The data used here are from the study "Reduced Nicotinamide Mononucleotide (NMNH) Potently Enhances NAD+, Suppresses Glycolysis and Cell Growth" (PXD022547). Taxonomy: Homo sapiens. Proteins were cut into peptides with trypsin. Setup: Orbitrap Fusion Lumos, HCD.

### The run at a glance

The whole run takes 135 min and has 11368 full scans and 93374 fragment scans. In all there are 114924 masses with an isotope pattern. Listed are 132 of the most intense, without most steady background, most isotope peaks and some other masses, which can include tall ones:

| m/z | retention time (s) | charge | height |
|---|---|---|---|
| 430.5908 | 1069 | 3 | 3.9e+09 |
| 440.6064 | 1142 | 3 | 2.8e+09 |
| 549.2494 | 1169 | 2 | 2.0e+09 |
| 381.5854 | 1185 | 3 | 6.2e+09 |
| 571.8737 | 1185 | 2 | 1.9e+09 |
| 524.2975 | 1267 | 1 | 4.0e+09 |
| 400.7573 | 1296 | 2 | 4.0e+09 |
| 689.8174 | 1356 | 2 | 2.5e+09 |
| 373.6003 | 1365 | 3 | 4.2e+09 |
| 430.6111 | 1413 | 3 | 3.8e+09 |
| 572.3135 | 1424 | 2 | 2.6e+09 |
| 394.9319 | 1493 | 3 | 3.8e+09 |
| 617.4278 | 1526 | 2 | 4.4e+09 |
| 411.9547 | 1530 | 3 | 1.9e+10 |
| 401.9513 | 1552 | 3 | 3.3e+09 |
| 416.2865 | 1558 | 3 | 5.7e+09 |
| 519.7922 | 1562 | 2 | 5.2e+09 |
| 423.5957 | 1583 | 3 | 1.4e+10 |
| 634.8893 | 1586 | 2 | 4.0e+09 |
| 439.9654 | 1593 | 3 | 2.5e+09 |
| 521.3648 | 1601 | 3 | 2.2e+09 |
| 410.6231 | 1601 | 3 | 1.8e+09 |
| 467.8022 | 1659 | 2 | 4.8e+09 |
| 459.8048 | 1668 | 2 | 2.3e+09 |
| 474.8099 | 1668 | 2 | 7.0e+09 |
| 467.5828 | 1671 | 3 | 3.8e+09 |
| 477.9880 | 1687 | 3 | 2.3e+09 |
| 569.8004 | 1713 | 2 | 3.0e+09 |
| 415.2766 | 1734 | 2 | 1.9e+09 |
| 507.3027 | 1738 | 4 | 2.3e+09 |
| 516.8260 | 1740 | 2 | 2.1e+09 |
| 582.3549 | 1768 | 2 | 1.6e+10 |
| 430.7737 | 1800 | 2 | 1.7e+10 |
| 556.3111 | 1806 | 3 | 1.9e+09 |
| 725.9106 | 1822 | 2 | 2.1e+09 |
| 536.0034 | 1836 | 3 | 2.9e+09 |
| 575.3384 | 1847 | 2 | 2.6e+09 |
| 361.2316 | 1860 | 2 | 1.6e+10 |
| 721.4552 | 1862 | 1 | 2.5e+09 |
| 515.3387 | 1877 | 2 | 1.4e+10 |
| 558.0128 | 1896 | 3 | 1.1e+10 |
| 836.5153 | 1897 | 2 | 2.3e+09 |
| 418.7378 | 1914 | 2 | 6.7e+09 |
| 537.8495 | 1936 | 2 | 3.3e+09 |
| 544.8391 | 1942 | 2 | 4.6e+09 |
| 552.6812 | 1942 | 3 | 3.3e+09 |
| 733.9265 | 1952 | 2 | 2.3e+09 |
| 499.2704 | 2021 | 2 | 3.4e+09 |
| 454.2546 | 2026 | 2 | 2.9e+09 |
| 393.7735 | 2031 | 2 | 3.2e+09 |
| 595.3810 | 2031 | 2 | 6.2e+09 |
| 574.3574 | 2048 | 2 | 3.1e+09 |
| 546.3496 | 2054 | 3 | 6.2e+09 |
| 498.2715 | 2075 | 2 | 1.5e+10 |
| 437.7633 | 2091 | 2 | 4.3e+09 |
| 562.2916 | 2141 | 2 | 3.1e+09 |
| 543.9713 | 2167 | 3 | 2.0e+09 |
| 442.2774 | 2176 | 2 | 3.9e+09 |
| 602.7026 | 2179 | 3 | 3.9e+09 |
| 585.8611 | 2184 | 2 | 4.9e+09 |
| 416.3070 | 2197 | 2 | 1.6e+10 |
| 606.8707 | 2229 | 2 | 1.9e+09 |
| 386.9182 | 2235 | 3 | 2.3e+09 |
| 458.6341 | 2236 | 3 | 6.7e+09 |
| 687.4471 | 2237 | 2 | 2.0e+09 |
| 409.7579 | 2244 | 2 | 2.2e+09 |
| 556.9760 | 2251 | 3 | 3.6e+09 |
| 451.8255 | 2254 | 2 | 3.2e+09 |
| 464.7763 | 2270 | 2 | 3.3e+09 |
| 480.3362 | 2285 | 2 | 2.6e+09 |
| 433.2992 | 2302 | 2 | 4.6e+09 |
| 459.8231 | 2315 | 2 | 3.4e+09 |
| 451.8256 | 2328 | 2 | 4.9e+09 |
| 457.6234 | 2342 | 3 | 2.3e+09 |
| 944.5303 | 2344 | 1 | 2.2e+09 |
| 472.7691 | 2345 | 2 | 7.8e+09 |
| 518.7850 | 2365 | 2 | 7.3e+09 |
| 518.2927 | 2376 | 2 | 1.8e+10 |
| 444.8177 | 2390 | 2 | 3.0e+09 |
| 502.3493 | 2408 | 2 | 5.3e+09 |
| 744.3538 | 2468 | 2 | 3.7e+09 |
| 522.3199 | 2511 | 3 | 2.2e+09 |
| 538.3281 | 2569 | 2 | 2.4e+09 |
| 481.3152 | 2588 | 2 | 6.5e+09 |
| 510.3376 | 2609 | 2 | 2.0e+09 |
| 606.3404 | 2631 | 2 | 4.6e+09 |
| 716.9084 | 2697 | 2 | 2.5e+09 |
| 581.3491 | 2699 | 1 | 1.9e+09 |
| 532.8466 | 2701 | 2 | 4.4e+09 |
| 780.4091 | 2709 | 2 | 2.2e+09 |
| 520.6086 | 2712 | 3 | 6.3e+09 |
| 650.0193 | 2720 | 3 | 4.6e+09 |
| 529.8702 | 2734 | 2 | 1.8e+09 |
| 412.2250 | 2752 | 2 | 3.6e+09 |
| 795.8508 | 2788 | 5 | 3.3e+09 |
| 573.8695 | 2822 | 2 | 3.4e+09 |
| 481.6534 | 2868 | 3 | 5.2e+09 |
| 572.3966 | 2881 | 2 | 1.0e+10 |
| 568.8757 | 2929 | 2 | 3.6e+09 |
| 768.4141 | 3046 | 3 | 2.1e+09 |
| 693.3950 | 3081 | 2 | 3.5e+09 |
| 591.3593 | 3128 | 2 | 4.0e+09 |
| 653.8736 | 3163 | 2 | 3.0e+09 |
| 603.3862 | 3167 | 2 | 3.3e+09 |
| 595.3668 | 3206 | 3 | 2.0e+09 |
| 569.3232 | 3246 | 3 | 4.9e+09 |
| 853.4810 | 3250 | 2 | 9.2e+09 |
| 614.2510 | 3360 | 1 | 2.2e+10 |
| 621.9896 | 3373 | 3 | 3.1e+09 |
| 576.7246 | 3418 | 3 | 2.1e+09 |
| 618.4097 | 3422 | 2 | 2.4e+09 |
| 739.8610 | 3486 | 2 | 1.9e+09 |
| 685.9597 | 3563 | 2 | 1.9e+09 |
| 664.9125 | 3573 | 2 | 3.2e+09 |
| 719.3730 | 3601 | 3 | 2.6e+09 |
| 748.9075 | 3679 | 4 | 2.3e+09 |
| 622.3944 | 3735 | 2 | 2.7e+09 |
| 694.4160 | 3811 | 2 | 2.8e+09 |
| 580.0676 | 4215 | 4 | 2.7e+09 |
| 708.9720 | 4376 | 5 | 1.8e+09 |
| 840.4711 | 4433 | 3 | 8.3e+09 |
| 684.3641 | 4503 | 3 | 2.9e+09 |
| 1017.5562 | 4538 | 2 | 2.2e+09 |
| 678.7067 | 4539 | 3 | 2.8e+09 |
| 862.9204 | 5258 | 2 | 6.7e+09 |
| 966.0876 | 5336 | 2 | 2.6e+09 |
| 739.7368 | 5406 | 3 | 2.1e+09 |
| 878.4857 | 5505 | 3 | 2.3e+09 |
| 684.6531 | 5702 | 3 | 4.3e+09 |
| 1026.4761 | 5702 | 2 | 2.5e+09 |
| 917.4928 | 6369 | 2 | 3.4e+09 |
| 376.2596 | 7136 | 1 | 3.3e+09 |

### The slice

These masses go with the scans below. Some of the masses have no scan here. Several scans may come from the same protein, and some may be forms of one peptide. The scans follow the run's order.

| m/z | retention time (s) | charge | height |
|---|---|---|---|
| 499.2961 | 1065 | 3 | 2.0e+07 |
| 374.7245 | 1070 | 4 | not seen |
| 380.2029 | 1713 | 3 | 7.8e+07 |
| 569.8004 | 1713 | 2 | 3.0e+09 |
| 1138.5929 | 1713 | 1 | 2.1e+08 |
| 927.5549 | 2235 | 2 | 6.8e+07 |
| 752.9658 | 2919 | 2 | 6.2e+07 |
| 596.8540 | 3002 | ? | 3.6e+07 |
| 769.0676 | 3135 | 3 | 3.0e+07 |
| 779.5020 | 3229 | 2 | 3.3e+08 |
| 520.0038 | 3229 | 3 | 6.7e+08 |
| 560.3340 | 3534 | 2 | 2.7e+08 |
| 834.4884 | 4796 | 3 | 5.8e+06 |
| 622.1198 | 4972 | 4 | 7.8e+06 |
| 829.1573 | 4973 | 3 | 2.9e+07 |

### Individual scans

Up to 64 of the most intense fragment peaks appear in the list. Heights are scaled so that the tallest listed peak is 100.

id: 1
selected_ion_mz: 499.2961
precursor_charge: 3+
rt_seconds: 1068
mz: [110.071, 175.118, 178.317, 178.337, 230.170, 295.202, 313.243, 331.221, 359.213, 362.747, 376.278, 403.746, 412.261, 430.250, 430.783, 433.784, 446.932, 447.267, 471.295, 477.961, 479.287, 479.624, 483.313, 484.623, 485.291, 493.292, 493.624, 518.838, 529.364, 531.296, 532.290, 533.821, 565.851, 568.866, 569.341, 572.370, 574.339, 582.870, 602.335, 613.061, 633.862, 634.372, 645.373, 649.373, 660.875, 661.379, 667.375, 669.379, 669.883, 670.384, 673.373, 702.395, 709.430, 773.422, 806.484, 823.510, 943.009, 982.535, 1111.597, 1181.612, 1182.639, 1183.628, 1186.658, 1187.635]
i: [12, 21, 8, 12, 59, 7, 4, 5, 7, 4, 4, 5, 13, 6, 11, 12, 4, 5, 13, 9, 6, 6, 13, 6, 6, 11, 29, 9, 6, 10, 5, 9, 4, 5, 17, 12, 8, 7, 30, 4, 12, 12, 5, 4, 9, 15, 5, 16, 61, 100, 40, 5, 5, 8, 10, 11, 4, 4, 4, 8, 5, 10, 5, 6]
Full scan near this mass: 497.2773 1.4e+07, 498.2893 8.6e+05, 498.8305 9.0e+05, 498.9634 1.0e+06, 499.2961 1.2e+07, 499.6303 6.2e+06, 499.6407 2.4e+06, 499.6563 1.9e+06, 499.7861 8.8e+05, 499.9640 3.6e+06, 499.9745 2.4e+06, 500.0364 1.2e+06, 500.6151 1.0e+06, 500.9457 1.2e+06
Assignment: (+229.16)-EATAAPHGK(+229.16)R
Assignment confidence: 99%
Peak labels: 110.07: Imm-H | 175.12: y1+ | 230.17: cleaved tag | 295.20: y3++ | 331.22: a1+ | 359.21: b1+ | 403.75: y5-NH3++ | 412.26: y5++ | 430.25: b2+ | 493.29: parent-H2O+++ | 493.62: parent-NH3+++ | 531.30: b3+ | 533.82: y8++ | 569.34: y9++ | 572.37: y3-NH3+ | 574.34: a4+ | 602.34: b4+ | 645.37: a5+ | 661.38: b9++ | 673.37: b5+ | 709.43: y4-NH3+ | 806.48: y5-NH3+ | 823.51: y5+

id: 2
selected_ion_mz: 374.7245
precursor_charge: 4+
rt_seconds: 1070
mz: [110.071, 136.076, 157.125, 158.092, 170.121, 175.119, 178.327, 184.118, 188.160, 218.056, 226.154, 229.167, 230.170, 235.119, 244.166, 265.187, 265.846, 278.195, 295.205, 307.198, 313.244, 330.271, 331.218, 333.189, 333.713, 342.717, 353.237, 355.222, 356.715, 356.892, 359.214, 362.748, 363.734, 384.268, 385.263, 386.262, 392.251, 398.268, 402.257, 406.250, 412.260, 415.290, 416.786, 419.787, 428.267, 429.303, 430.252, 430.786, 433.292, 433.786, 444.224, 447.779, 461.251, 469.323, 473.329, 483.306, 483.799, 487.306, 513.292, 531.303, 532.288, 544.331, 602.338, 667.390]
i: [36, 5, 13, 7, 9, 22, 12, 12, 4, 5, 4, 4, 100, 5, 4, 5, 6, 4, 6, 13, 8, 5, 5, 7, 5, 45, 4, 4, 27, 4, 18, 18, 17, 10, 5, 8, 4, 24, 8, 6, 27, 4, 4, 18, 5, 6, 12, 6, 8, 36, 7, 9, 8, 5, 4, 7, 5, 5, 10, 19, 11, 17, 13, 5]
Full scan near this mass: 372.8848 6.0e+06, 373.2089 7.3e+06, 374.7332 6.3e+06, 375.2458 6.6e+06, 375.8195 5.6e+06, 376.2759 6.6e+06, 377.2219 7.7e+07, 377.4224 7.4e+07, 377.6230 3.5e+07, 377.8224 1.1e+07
The same neutral mass as scan 1, at another charge and at about the same time. Recurring here: scan 1's b1+, b2+, b3+, b4+, y1+, y3++ and y5++.
Assignment: (+229.16)-EATAAPHGK(+229.16)R
Assignment confidence: 99%
Peak labels: 110.07: Imm-H | 158.09: y1-NH3+ | 175.12: y1+ | 230.17: cleaved tag | 295.21: y3++ | 331.22: a1+ | 355.22: y4-NH3++ | 359.21: b1+ | 363.73: y4++ | 402.26: a2+ | 412.26: y5++ | 430.25: b2+ | 447.78: y6++ | 513.29: b3-H2O+ | 531.30: b3+ | 602.34: b4+

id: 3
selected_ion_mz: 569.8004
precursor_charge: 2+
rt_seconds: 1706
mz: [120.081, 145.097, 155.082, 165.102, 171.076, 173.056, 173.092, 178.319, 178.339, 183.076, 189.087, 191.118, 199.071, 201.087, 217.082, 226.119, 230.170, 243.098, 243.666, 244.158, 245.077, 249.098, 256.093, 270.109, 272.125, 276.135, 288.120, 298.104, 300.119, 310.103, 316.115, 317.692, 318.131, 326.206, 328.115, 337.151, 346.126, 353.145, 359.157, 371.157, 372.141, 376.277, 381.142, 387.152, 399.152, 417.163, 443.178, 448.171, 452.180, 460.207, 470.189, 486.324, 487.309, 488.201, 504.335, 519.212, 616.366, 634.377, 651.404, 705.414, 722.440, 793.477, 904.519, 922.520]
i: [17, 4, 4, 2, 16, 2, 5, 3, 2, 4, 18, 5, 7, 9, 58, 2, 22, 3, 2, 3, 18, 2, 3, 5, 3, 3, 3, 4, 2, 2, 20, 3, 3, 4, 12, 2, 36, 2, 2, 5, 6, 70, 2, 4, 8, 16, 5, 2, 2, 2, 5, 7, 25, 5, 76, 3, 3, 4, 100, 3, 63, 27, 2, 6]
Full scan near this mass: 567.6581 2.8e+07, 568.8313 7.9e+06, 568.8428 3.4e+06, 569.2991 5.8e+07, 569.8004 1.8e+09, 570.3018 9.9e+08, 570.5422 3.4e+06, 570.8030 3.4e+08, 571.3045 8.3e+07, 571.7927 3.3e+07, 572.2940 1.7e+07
Assignment: TDEAAFQK(+229.16)
Assignment confidence: 99%
Peak labels: 120.08: Imm-F | 173.09: internal EA-CO | 183.08: internal EA-H2O | 189.09: a2+ | 199.07: b2-H2O+ | 201.09: internal EA | 217.08: b2+ | 230.17: cleaved tag | 245.08: internal DE | 272.13: internal EAA | 276.14: internal FQ | 298.10: internal DEA-H2O | 316.12: internal DEA | 318.13: a3+ | 328.12: b3-H2O+ | 346.13: b3+ | 376.28: y1+ | 387.15: internal DEAA | 399.15: b4-H2O+ | 417.16: b4+ | 460.21: a5+ | 470.19: b5-H2O+ | 486.32: y2-H2O+ | 487.31: y2-NH3+ | 488.20: b5+ | 504.34: y2+ | 634.38: y3-NH3+ | 651.40: y3+ | 705.41: y4-NH3+ | 722.44: y4+ | 793.48: y5+ | 904.52: y6-H2O+ | 922.52: y6+

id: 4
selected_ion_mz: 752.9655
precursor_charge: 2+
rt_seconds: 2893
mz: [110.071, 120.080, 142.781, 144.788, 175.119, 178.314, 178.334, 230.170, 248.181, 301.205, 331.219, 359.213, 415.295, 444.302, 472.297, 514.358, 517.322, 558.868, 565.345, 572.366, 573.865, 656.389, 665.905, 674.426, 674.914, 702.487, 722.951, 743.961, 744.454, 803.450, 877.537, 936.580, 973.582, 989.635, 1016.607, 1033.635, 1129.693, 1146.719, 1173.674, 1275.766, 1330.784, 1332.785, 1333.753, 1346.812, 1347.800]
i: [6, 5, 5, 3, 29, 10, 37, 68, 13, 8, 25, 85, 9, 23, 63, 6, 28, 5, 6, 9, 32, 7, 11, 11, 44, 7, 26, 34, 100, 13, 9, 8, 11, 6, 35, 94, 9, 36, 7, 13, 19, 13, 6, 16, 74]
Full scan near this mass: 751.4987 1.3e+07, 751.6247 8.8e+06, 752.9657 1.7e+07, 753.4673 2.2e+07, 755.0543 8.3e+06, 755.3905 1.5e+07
Assignment: (+229.16)-ELPSFLGK(+229.16)R
Assignment confidence: 99%
Peak labels: 120.08: Imm-F | 175.12: y1+ | 230.17: cleaved tag | 331.22: a1+ | 359.21: b1+ | 444.30: a2+ | 472.30: b2+ | 517.32: y7++ | 565.35: y8-NH3++ | 572.37: y3-NH3+ | 573.87: y8++ | 665.91: b8++ | 702.49: y4+ | 743.96: parent-H2O++ | 744.45: parent-NH3++ | 803.45: b5+ | 936.58: y6+ | 1016.61: y7-NH3+ | 1033.64: y7+ | 1129.69: y8-NH3+ | 1146.72: y8+

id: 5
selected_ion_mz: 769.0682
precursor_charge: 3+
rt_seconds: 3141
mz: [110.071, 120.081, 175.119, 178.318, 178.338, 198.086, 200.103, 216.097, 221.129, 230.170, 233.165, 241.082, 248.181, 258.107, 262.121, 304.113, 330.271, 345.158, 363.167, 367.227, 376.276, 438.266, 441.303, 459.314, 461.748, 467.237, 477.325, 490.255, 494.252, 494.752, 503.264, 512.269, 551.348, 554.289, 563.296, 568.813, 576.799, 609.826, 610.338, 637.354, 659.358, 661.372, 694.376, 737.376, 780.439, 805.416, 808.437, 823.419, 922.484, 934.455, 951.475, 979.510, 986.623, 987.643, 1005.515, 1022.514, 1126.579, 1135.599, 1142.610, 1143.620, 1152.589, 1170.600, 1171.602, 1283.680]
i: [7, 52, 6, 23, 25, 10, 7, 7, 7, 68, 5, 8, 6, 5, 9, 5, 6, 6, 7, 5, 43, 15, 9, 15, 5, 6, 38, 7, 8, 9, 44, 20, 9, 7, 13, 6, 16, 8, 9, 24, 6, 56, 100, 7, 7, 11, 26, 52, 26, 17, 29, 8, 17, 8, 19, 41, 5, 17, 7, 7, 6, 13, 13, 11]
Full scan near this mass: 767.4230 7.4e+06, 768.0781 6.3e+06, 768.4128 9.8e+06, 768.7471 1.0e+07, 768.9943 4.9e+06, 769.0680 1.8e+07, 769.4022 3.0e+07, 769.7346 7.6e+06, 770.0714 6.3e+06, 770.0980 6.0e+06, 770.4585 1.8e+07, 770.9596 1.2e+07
Assignment: K(+229.16)TSDFNTFLAQEGC(+57.02)TK(+229.16)
Assignment confidence: 98%
Peak labels: 120.08: Imm-F | 198.09: internal NT-H2O | 200.10: internal AQ | 216.10: internal NT | 230.17: cleaved tag | 258.11: internal QE | 262.12: internal FN | 304.11: internal TSD | 330.27: a1+ | 345.16: internal FNT-H2O | 363.17: internal FNT | 376.28: y1+ | 441.30: b2-H2O+ | 459.31: b2+ | 461.75: b6++ | 467.24: y6-H2O++ | 477.33: y2+ | 503.26: b7-H2O++ | 512.27: b7++ | 576.80: b8-H2O++ | 637.35: y3+ | 661.37: b4+ | 694.38: y4+ | 808.44: b5+ | 823.42: y5+ | 922.48: b6+ | 934.46: y6-NH3+ | 951.48: y6+ | 1005.52: b7-H2O+ | 1022.51: y7+ | 1135.60: y8+ | 1142.61: a8+ | 1143.62: a8+ isotope | 1152.59: b8-H2O+ | 1170.60: b8+ | 1171.60: b8+ isotope | 1283.68: b9+

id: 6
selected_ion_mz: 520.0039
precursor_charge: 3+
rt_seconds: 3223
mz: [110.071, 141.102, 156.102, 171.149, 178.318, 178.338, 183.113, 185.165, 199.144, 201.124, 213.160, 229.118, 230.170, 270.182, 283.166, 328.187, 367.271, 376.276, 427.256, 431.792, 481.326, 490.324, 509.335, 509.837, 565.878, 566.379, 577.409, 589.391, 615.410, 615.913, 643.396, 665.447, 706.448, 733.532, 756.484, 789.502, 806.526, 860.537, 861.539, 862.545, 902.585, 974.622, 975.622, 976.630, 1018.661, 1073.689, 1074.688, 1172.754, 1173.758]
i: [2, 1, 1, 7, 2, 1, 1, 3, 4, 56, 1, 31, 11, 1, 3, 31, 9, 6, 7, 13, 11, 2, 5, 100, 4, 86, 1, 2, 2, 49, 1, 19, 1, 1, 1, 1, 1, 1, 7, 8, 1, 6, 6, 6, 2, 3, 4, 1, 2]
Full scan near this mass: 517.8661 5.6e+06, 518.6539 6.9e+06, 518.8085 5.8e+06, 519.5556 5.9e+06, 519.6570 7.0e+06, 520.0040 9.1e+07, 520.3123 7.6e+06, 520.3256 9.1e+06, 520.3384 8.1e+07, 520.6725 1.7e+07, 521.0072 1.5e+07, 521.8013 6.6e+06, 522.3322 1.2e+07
Assignment: DIVVLGVEK(+229.16)K(+229.16)
Assignment confidence: 99%
Peak labels: 171.15: internal VV-CO | 185.17: internal IV-CO | 199.14: internal VV | 201.12: a2+ | 213.16: internal IV | 229.12: b2+ | 230.17: cleaved tag | 270.18: internal VLG | 328.19: b3+ | 367.27: y2++ | 376.28: y1+ | 427.26: b4+ | 431.79: y3++ | 481.33: y4++ | 509.84: y5++ | 566.38: y6++ | 615.91: y7++ | 643.40: internal GVEK(+229.16) | 665.45: y8++ | 733.53: y2+ | 1018.66: y5+

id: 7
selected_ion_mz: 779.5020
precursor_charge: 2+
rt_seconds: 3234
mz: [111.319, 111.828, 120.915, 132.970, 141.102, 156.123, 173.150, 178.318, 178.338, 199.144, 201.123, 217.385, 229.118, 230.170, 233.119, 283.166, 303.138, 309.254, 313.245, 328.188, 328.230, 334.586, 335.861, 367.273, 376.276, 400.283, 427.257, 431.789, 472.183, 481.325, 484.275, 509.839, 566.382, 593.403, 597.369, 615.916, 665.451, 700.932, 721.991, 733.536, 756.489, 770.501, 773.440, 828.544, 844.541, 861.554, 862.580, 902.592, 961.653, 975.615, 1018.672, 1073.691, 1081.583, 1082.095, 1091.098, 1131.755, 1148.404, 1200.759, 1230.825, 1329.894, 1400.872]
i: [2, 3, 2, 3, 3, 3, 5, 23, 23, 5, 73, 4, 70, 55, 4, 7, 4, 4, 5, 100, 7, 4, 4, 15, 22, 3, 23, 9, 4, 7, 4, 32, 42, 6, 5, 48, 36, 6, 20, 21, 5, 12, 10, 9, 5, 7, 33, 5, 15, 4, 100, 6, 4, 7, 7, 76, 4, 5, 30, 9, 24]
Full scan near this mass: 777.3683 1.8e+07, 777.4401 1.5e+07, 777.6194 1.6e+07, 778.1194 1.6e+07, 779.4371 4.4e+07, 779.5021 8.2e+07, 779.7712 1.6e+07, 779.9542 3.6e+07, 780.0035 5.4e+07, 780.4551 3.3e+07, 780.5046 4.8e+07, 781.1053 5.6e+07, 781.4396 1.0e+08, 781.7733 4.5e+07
Same neutral mass as scan 6, at another charge and at about the same time. Shared peaks include that scan's b4+, y1+, y2+, y5+, y5++, y6++, y7++ and y8++.
Assignment: DIVVLGVEK(+229.16)K(+229.16)
Assignment confidence: 99%
Peak labels: 199.14: internal VV | 201.12: a2+ | 229.12: b2+ | 230.17: cleaved tag | 328.19: b3+ | 376.28: y1+ | 427.26: b4+ | 509.84: y5++ | 566.38: y6++ | 597.37: b6+ | 615.92: y7++ | 665.45: y8++ | 721.99: y9++ | 733.54: y2+ | 770.50: parent-H2O++ | 862.58: y3+ | 961.65: y4+ | 1018.67: y5+ | 1131.76: y6+ | 1230.83: y7+ | 1329.89: y8+

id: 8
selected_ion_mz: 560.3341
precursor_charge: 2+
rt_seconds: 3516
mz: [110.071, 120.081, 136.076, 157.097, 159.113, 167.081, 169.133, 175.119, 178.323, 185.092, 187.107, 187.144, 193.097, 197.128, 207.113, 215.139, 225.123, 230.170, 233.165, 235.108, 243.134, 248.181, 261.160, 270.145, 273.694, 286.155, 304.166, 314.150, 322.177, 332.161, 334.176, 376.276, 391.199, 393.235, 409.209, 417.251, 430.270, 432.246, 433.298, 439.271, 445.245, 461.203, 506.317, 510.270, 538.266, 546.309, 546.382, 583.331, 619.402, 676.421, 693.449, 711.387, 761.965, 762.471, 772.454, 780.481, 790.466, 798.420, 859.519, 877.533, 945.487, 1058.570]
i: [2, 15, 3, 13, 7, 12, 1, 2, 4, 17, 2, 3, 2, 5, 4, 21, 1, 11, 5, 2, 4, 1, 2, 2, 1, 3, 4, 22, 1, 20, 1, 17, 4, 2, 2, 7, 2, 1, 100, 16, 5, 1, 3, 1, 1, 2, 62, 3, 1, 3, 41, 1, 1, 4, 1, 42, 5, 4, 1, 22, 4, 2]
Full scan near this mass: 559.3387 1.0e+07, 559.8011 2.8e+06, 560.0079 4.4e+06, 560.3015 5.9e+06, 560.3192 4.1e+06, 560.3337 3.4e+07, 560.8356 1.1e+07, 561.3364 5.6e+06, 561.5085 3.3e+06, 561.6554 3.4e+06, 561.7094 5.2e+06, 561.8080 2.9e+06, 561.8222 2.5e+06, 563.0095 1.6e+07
Assignment: ELPSFLGK(+229.16)
Assignment confidence: 99%
Peak labels: 120.08: Imm-F | 157.10: internal PS-CO | 167.08: internal PS-H2O | 185.09: internal PS | 207.11: internal SF-CO | 215.14: a2+ | 225.12: b2-H2O+ | 230.17: cleaved tag | 233.17: internal FL-CO | 235.11: internal SF | 243.13: b2+ | 261.16: internal FL | 314.15: internal PSF-H2O | 322.18: b3-H2O+ | 332.16: internal PSF | 376.28: y1+ | 409.21: b4-H2O+ | 430.27: y6-H2O++ | 433.30: y2+ | 439.27: y6++ | 445.25: internal LPSF | 546.38: y3+ | 676.42: y4-NH3+ | 693.45: y4+ | 762.47: y5-H2O+ | 780.48: y5+ | 859.52: y6-H2O+ | 877.53: y6+

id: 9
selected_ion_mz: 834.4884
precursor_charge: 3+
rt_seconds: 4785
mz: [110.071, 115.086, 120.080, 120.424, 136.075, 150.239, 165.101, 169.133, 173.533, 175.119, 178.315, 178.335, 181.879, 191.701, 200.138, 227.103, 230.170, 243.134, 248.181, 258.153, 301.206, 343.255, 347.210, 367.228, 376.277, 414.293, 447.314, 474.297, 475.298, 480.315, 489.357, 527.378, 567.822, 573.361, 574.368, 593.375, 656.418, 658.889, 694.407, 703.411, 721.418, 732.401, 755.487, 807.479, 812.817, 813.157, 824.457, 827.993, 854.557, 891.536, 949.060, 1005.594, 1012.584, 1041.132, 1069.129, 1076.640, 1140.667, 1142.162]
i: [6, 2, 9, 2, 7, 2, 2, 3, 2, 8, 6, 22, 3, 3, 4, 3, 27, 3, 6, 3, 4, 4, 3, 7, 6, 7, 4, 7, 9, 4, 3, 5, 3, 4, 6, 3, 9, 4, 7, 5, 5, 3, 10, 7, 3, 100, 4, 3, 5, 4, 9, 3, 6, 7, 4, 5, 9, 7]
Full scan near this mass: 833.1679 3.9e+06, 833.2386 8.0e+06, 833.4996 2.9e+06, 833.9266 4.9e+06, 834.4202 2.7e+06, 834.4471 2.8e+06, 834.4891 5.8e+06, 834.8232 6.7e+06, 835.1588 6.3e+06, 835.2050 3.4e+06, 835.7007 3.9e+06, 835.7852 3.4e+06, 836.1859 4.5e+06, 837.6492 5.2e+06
Assignment: (+229.16)-ALLEVVQSGGK(+229.16)NIELAVM(+15.99)R
Assignment confidence: 99%
Peak labels: 175.12: y1+ | 230.17: cleaved tag | 301.21: b1+ | 414.29: b2+ | 527.38: b3+ | 656.42: b4+ | 755.49: b5+ | 813.16: parent-CH4SO+++ | 824.46: y13++ | 827.99: b12++ | 854.56: b6+ | 949.06: b14++ | 1005.59: b15++ | 1041.13: b16++

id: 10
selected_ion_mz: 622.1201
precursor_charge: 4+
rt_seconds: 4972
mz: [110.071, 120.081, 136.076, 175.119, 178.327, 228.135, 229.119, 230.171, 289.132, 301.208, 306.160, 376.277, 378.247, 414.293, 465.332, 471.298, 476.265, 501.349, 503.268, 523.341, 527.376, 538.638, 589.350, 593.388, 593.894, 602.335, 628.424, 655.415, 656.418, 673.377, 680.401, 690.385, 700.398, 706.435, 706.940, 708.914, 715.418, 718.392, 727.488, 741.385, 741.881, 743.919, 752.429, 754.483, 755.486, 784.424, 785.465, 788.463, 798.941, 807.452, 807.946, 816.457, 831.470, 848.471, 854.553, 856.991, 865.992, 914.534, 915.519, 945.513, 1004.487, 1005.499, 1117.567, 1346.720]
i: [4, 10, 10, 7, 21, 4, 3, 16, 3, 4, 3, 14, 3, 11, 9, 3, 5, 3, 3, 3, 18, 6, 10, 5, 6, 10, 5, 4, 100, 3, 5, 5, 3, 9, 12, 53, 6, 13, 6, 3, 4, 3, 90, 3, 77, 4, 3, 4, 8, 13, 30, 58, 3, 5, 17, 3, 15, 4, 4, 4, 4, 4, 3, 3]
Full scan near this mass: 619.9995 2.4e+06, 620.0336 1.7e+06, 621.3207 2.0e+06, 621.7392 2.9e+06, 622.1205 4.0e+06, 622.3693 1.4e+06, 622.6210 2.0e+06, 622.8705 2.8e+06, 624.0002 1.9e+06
Compared with scan 9, this peptide measures about 15.99 Da lighter. Shared peaks include that scan's b1+, b2+, b3+, b4+, b5+, b6+ and y1+. Moved by the same mass, divided by the ion's charge: scan 9's y13++ to 816.46.
Assignment: (+229.16)-ALLEVVQSGGK(+229.16)NIELAVMR
Assignment confidence: 99%
Peak labels: 175.12: y1+ | 228.14: internal VQ | 229.12: internal EV | 230.17: cleaved tag | 289.13: y2-NH3+ | 301.21: b1+ | 306.16: y2+ | 414.29: b2+ | 476.27: y4+ | 527.38: b3+ | 589.35: y5+ | 628.42: a4+ | 656.42: b4+ | 680.40: y10++ | 700.40: y11-NH3++ | 708.91: y11++ | 718.39: y6+ | 727.49: a5+ | 743.92: y12-NH3++ | 752.43: y12++ | 755.49: b5+ | 807.45: y13-H2O++ | 807.95: y13-NH3++ | 816.46: y13++ | 831.47: y7+ | 854.55: b6+ | 856.99: y14-H2O++ | 865.99: y14++ | 915.52: y15++ | 945.51: y8+

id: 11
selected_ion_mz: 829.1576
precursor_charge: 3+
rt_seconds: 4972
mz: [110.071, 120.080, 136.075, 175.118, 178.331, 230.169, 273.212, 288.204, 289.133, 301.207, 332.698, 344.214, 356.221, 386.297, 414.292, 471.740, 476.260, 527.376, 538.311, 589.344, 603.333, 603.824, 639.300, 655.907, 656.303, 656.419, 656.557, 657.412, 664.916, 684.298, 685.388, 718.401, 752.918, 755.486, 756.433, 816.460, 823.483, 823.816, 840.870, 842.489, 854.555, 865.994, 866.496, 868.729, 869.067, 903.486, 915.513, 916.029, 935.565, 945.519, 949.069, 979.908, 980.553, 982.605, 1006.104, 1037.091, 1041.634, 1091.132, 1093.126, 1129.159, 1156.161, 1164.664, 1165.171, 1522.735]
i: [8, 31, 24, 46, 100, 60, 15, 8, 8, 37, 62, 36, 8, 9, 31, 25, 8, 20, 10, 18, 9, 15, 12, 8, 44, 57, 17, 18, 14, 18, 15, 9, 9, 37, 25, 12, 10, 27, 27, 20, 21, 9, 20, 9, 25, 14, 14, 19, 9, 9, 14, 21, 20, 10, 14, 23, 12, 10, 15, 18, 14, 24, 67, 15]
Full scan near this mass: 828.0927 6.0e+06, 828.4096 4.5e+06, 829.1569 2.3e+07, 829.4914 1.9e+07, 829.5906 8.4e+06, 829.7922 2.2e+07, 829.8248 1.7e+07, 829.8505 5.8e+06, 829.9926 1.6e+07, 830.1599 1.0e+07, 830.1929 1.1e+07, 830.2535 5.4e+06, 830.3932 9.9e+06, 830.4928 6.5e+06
The same neutral mass as scan 10, in a different charge state and at about the same time. Recurring here: scan 10's y1+, y4+, y5+, y6+, y8+, y13++, y14++ and y15++.
Assignment: (+229.16)-ALLEVVQSGGK(+229.16)NIELAVMR
Assignment confidence: 99%
Peak labels: 175.12: y1+ | 230.17: cleaved tag | 273.21: a1+ | 289.13: y2-NH3+ | 301.21: b1+ | 386.30: a2+ | 414.29: b2+ | 476.26: y4+ | 527.38: b3+ | 589.34: y5+ | 656.42: b4+ | 718.40: y6+ | 755.49: b5+ | 816.46: y13++ | 823.48: parent-NH3+++ | 823.82: parent-NH3+++ isotope | 854.56: b6+ | 865.99: y14++ | 915.51: y15++ | 945.52: y8+ | 949.07: b14++ | 982.61: b7+ | 1093.13: y18++ | 1156.16: b18++

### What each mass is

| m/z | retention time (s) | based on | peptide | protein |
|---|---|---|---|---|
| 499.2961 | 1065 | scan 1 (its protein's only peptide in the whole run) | (+229.16)-EATAAPHGK(+229.16)R | USP36 (rests on one peptide) |
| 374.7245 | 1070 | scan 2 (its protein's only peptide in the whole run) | (+229.16)-EATAAPHGK(+229.16)R | USP36 (rests on one peptide) |
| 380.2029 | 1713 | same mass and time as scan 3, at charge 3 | TDEAAFQK(+229.16) | S100A4 |
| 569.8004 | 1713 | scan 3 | TDEAAFQK(+229.16) | S100A4 |
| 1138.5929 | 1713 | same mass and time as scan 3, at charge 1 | TDEAAFQK(+229.16) | S100A4 |
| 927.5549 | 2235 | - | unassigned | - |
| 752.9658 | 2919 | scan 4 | (+229.16)-ELPSFLGK(+229.16)R | S100A4 |
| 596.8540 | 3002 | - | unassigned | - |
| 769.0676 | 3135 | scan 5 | K(+229.16)TSDFNTFLAQEGC(+57.02)TK(+229.16) | CHORDC1 |
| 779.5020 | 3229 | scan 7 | DIVVLGVEK(+229.16)K(+229.16) | PSMA7 |
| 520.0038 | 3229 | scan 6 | DIVVLGVEK(+229.16)K(+229.16) | PSMA7 |
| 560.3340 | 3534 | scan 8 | ELPSFLGK(+229.16) | S100A4 |
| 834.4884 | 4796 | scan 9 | (+229.16)-ALLEVVQSGGK(+229.16)NIELAVM(+15.99)R | PSMA7 |
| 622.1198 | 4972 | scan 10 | (+229.16)-ALLEVVQSGGK(+229.16)NIELAVMR | PSMA7 |
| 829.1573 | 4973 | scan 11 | (+229.16)-ALLEVVQSGGK(+229.16)NIELAVMR | PSMA7 |

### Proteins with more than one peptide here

- Scans 3, 4 and 8: 3 peptides of Protein S100-A4 (S100A4, P26447). These scans cover residues 41-57 of its 101 residues.
- Scans 6, 7, 9, 10 and 11: 2 peptides of Proteasome subunit alpha type-7 (PSMA7, O14818). These scans cover residues 39-48 and 194-212 of its 248 residues.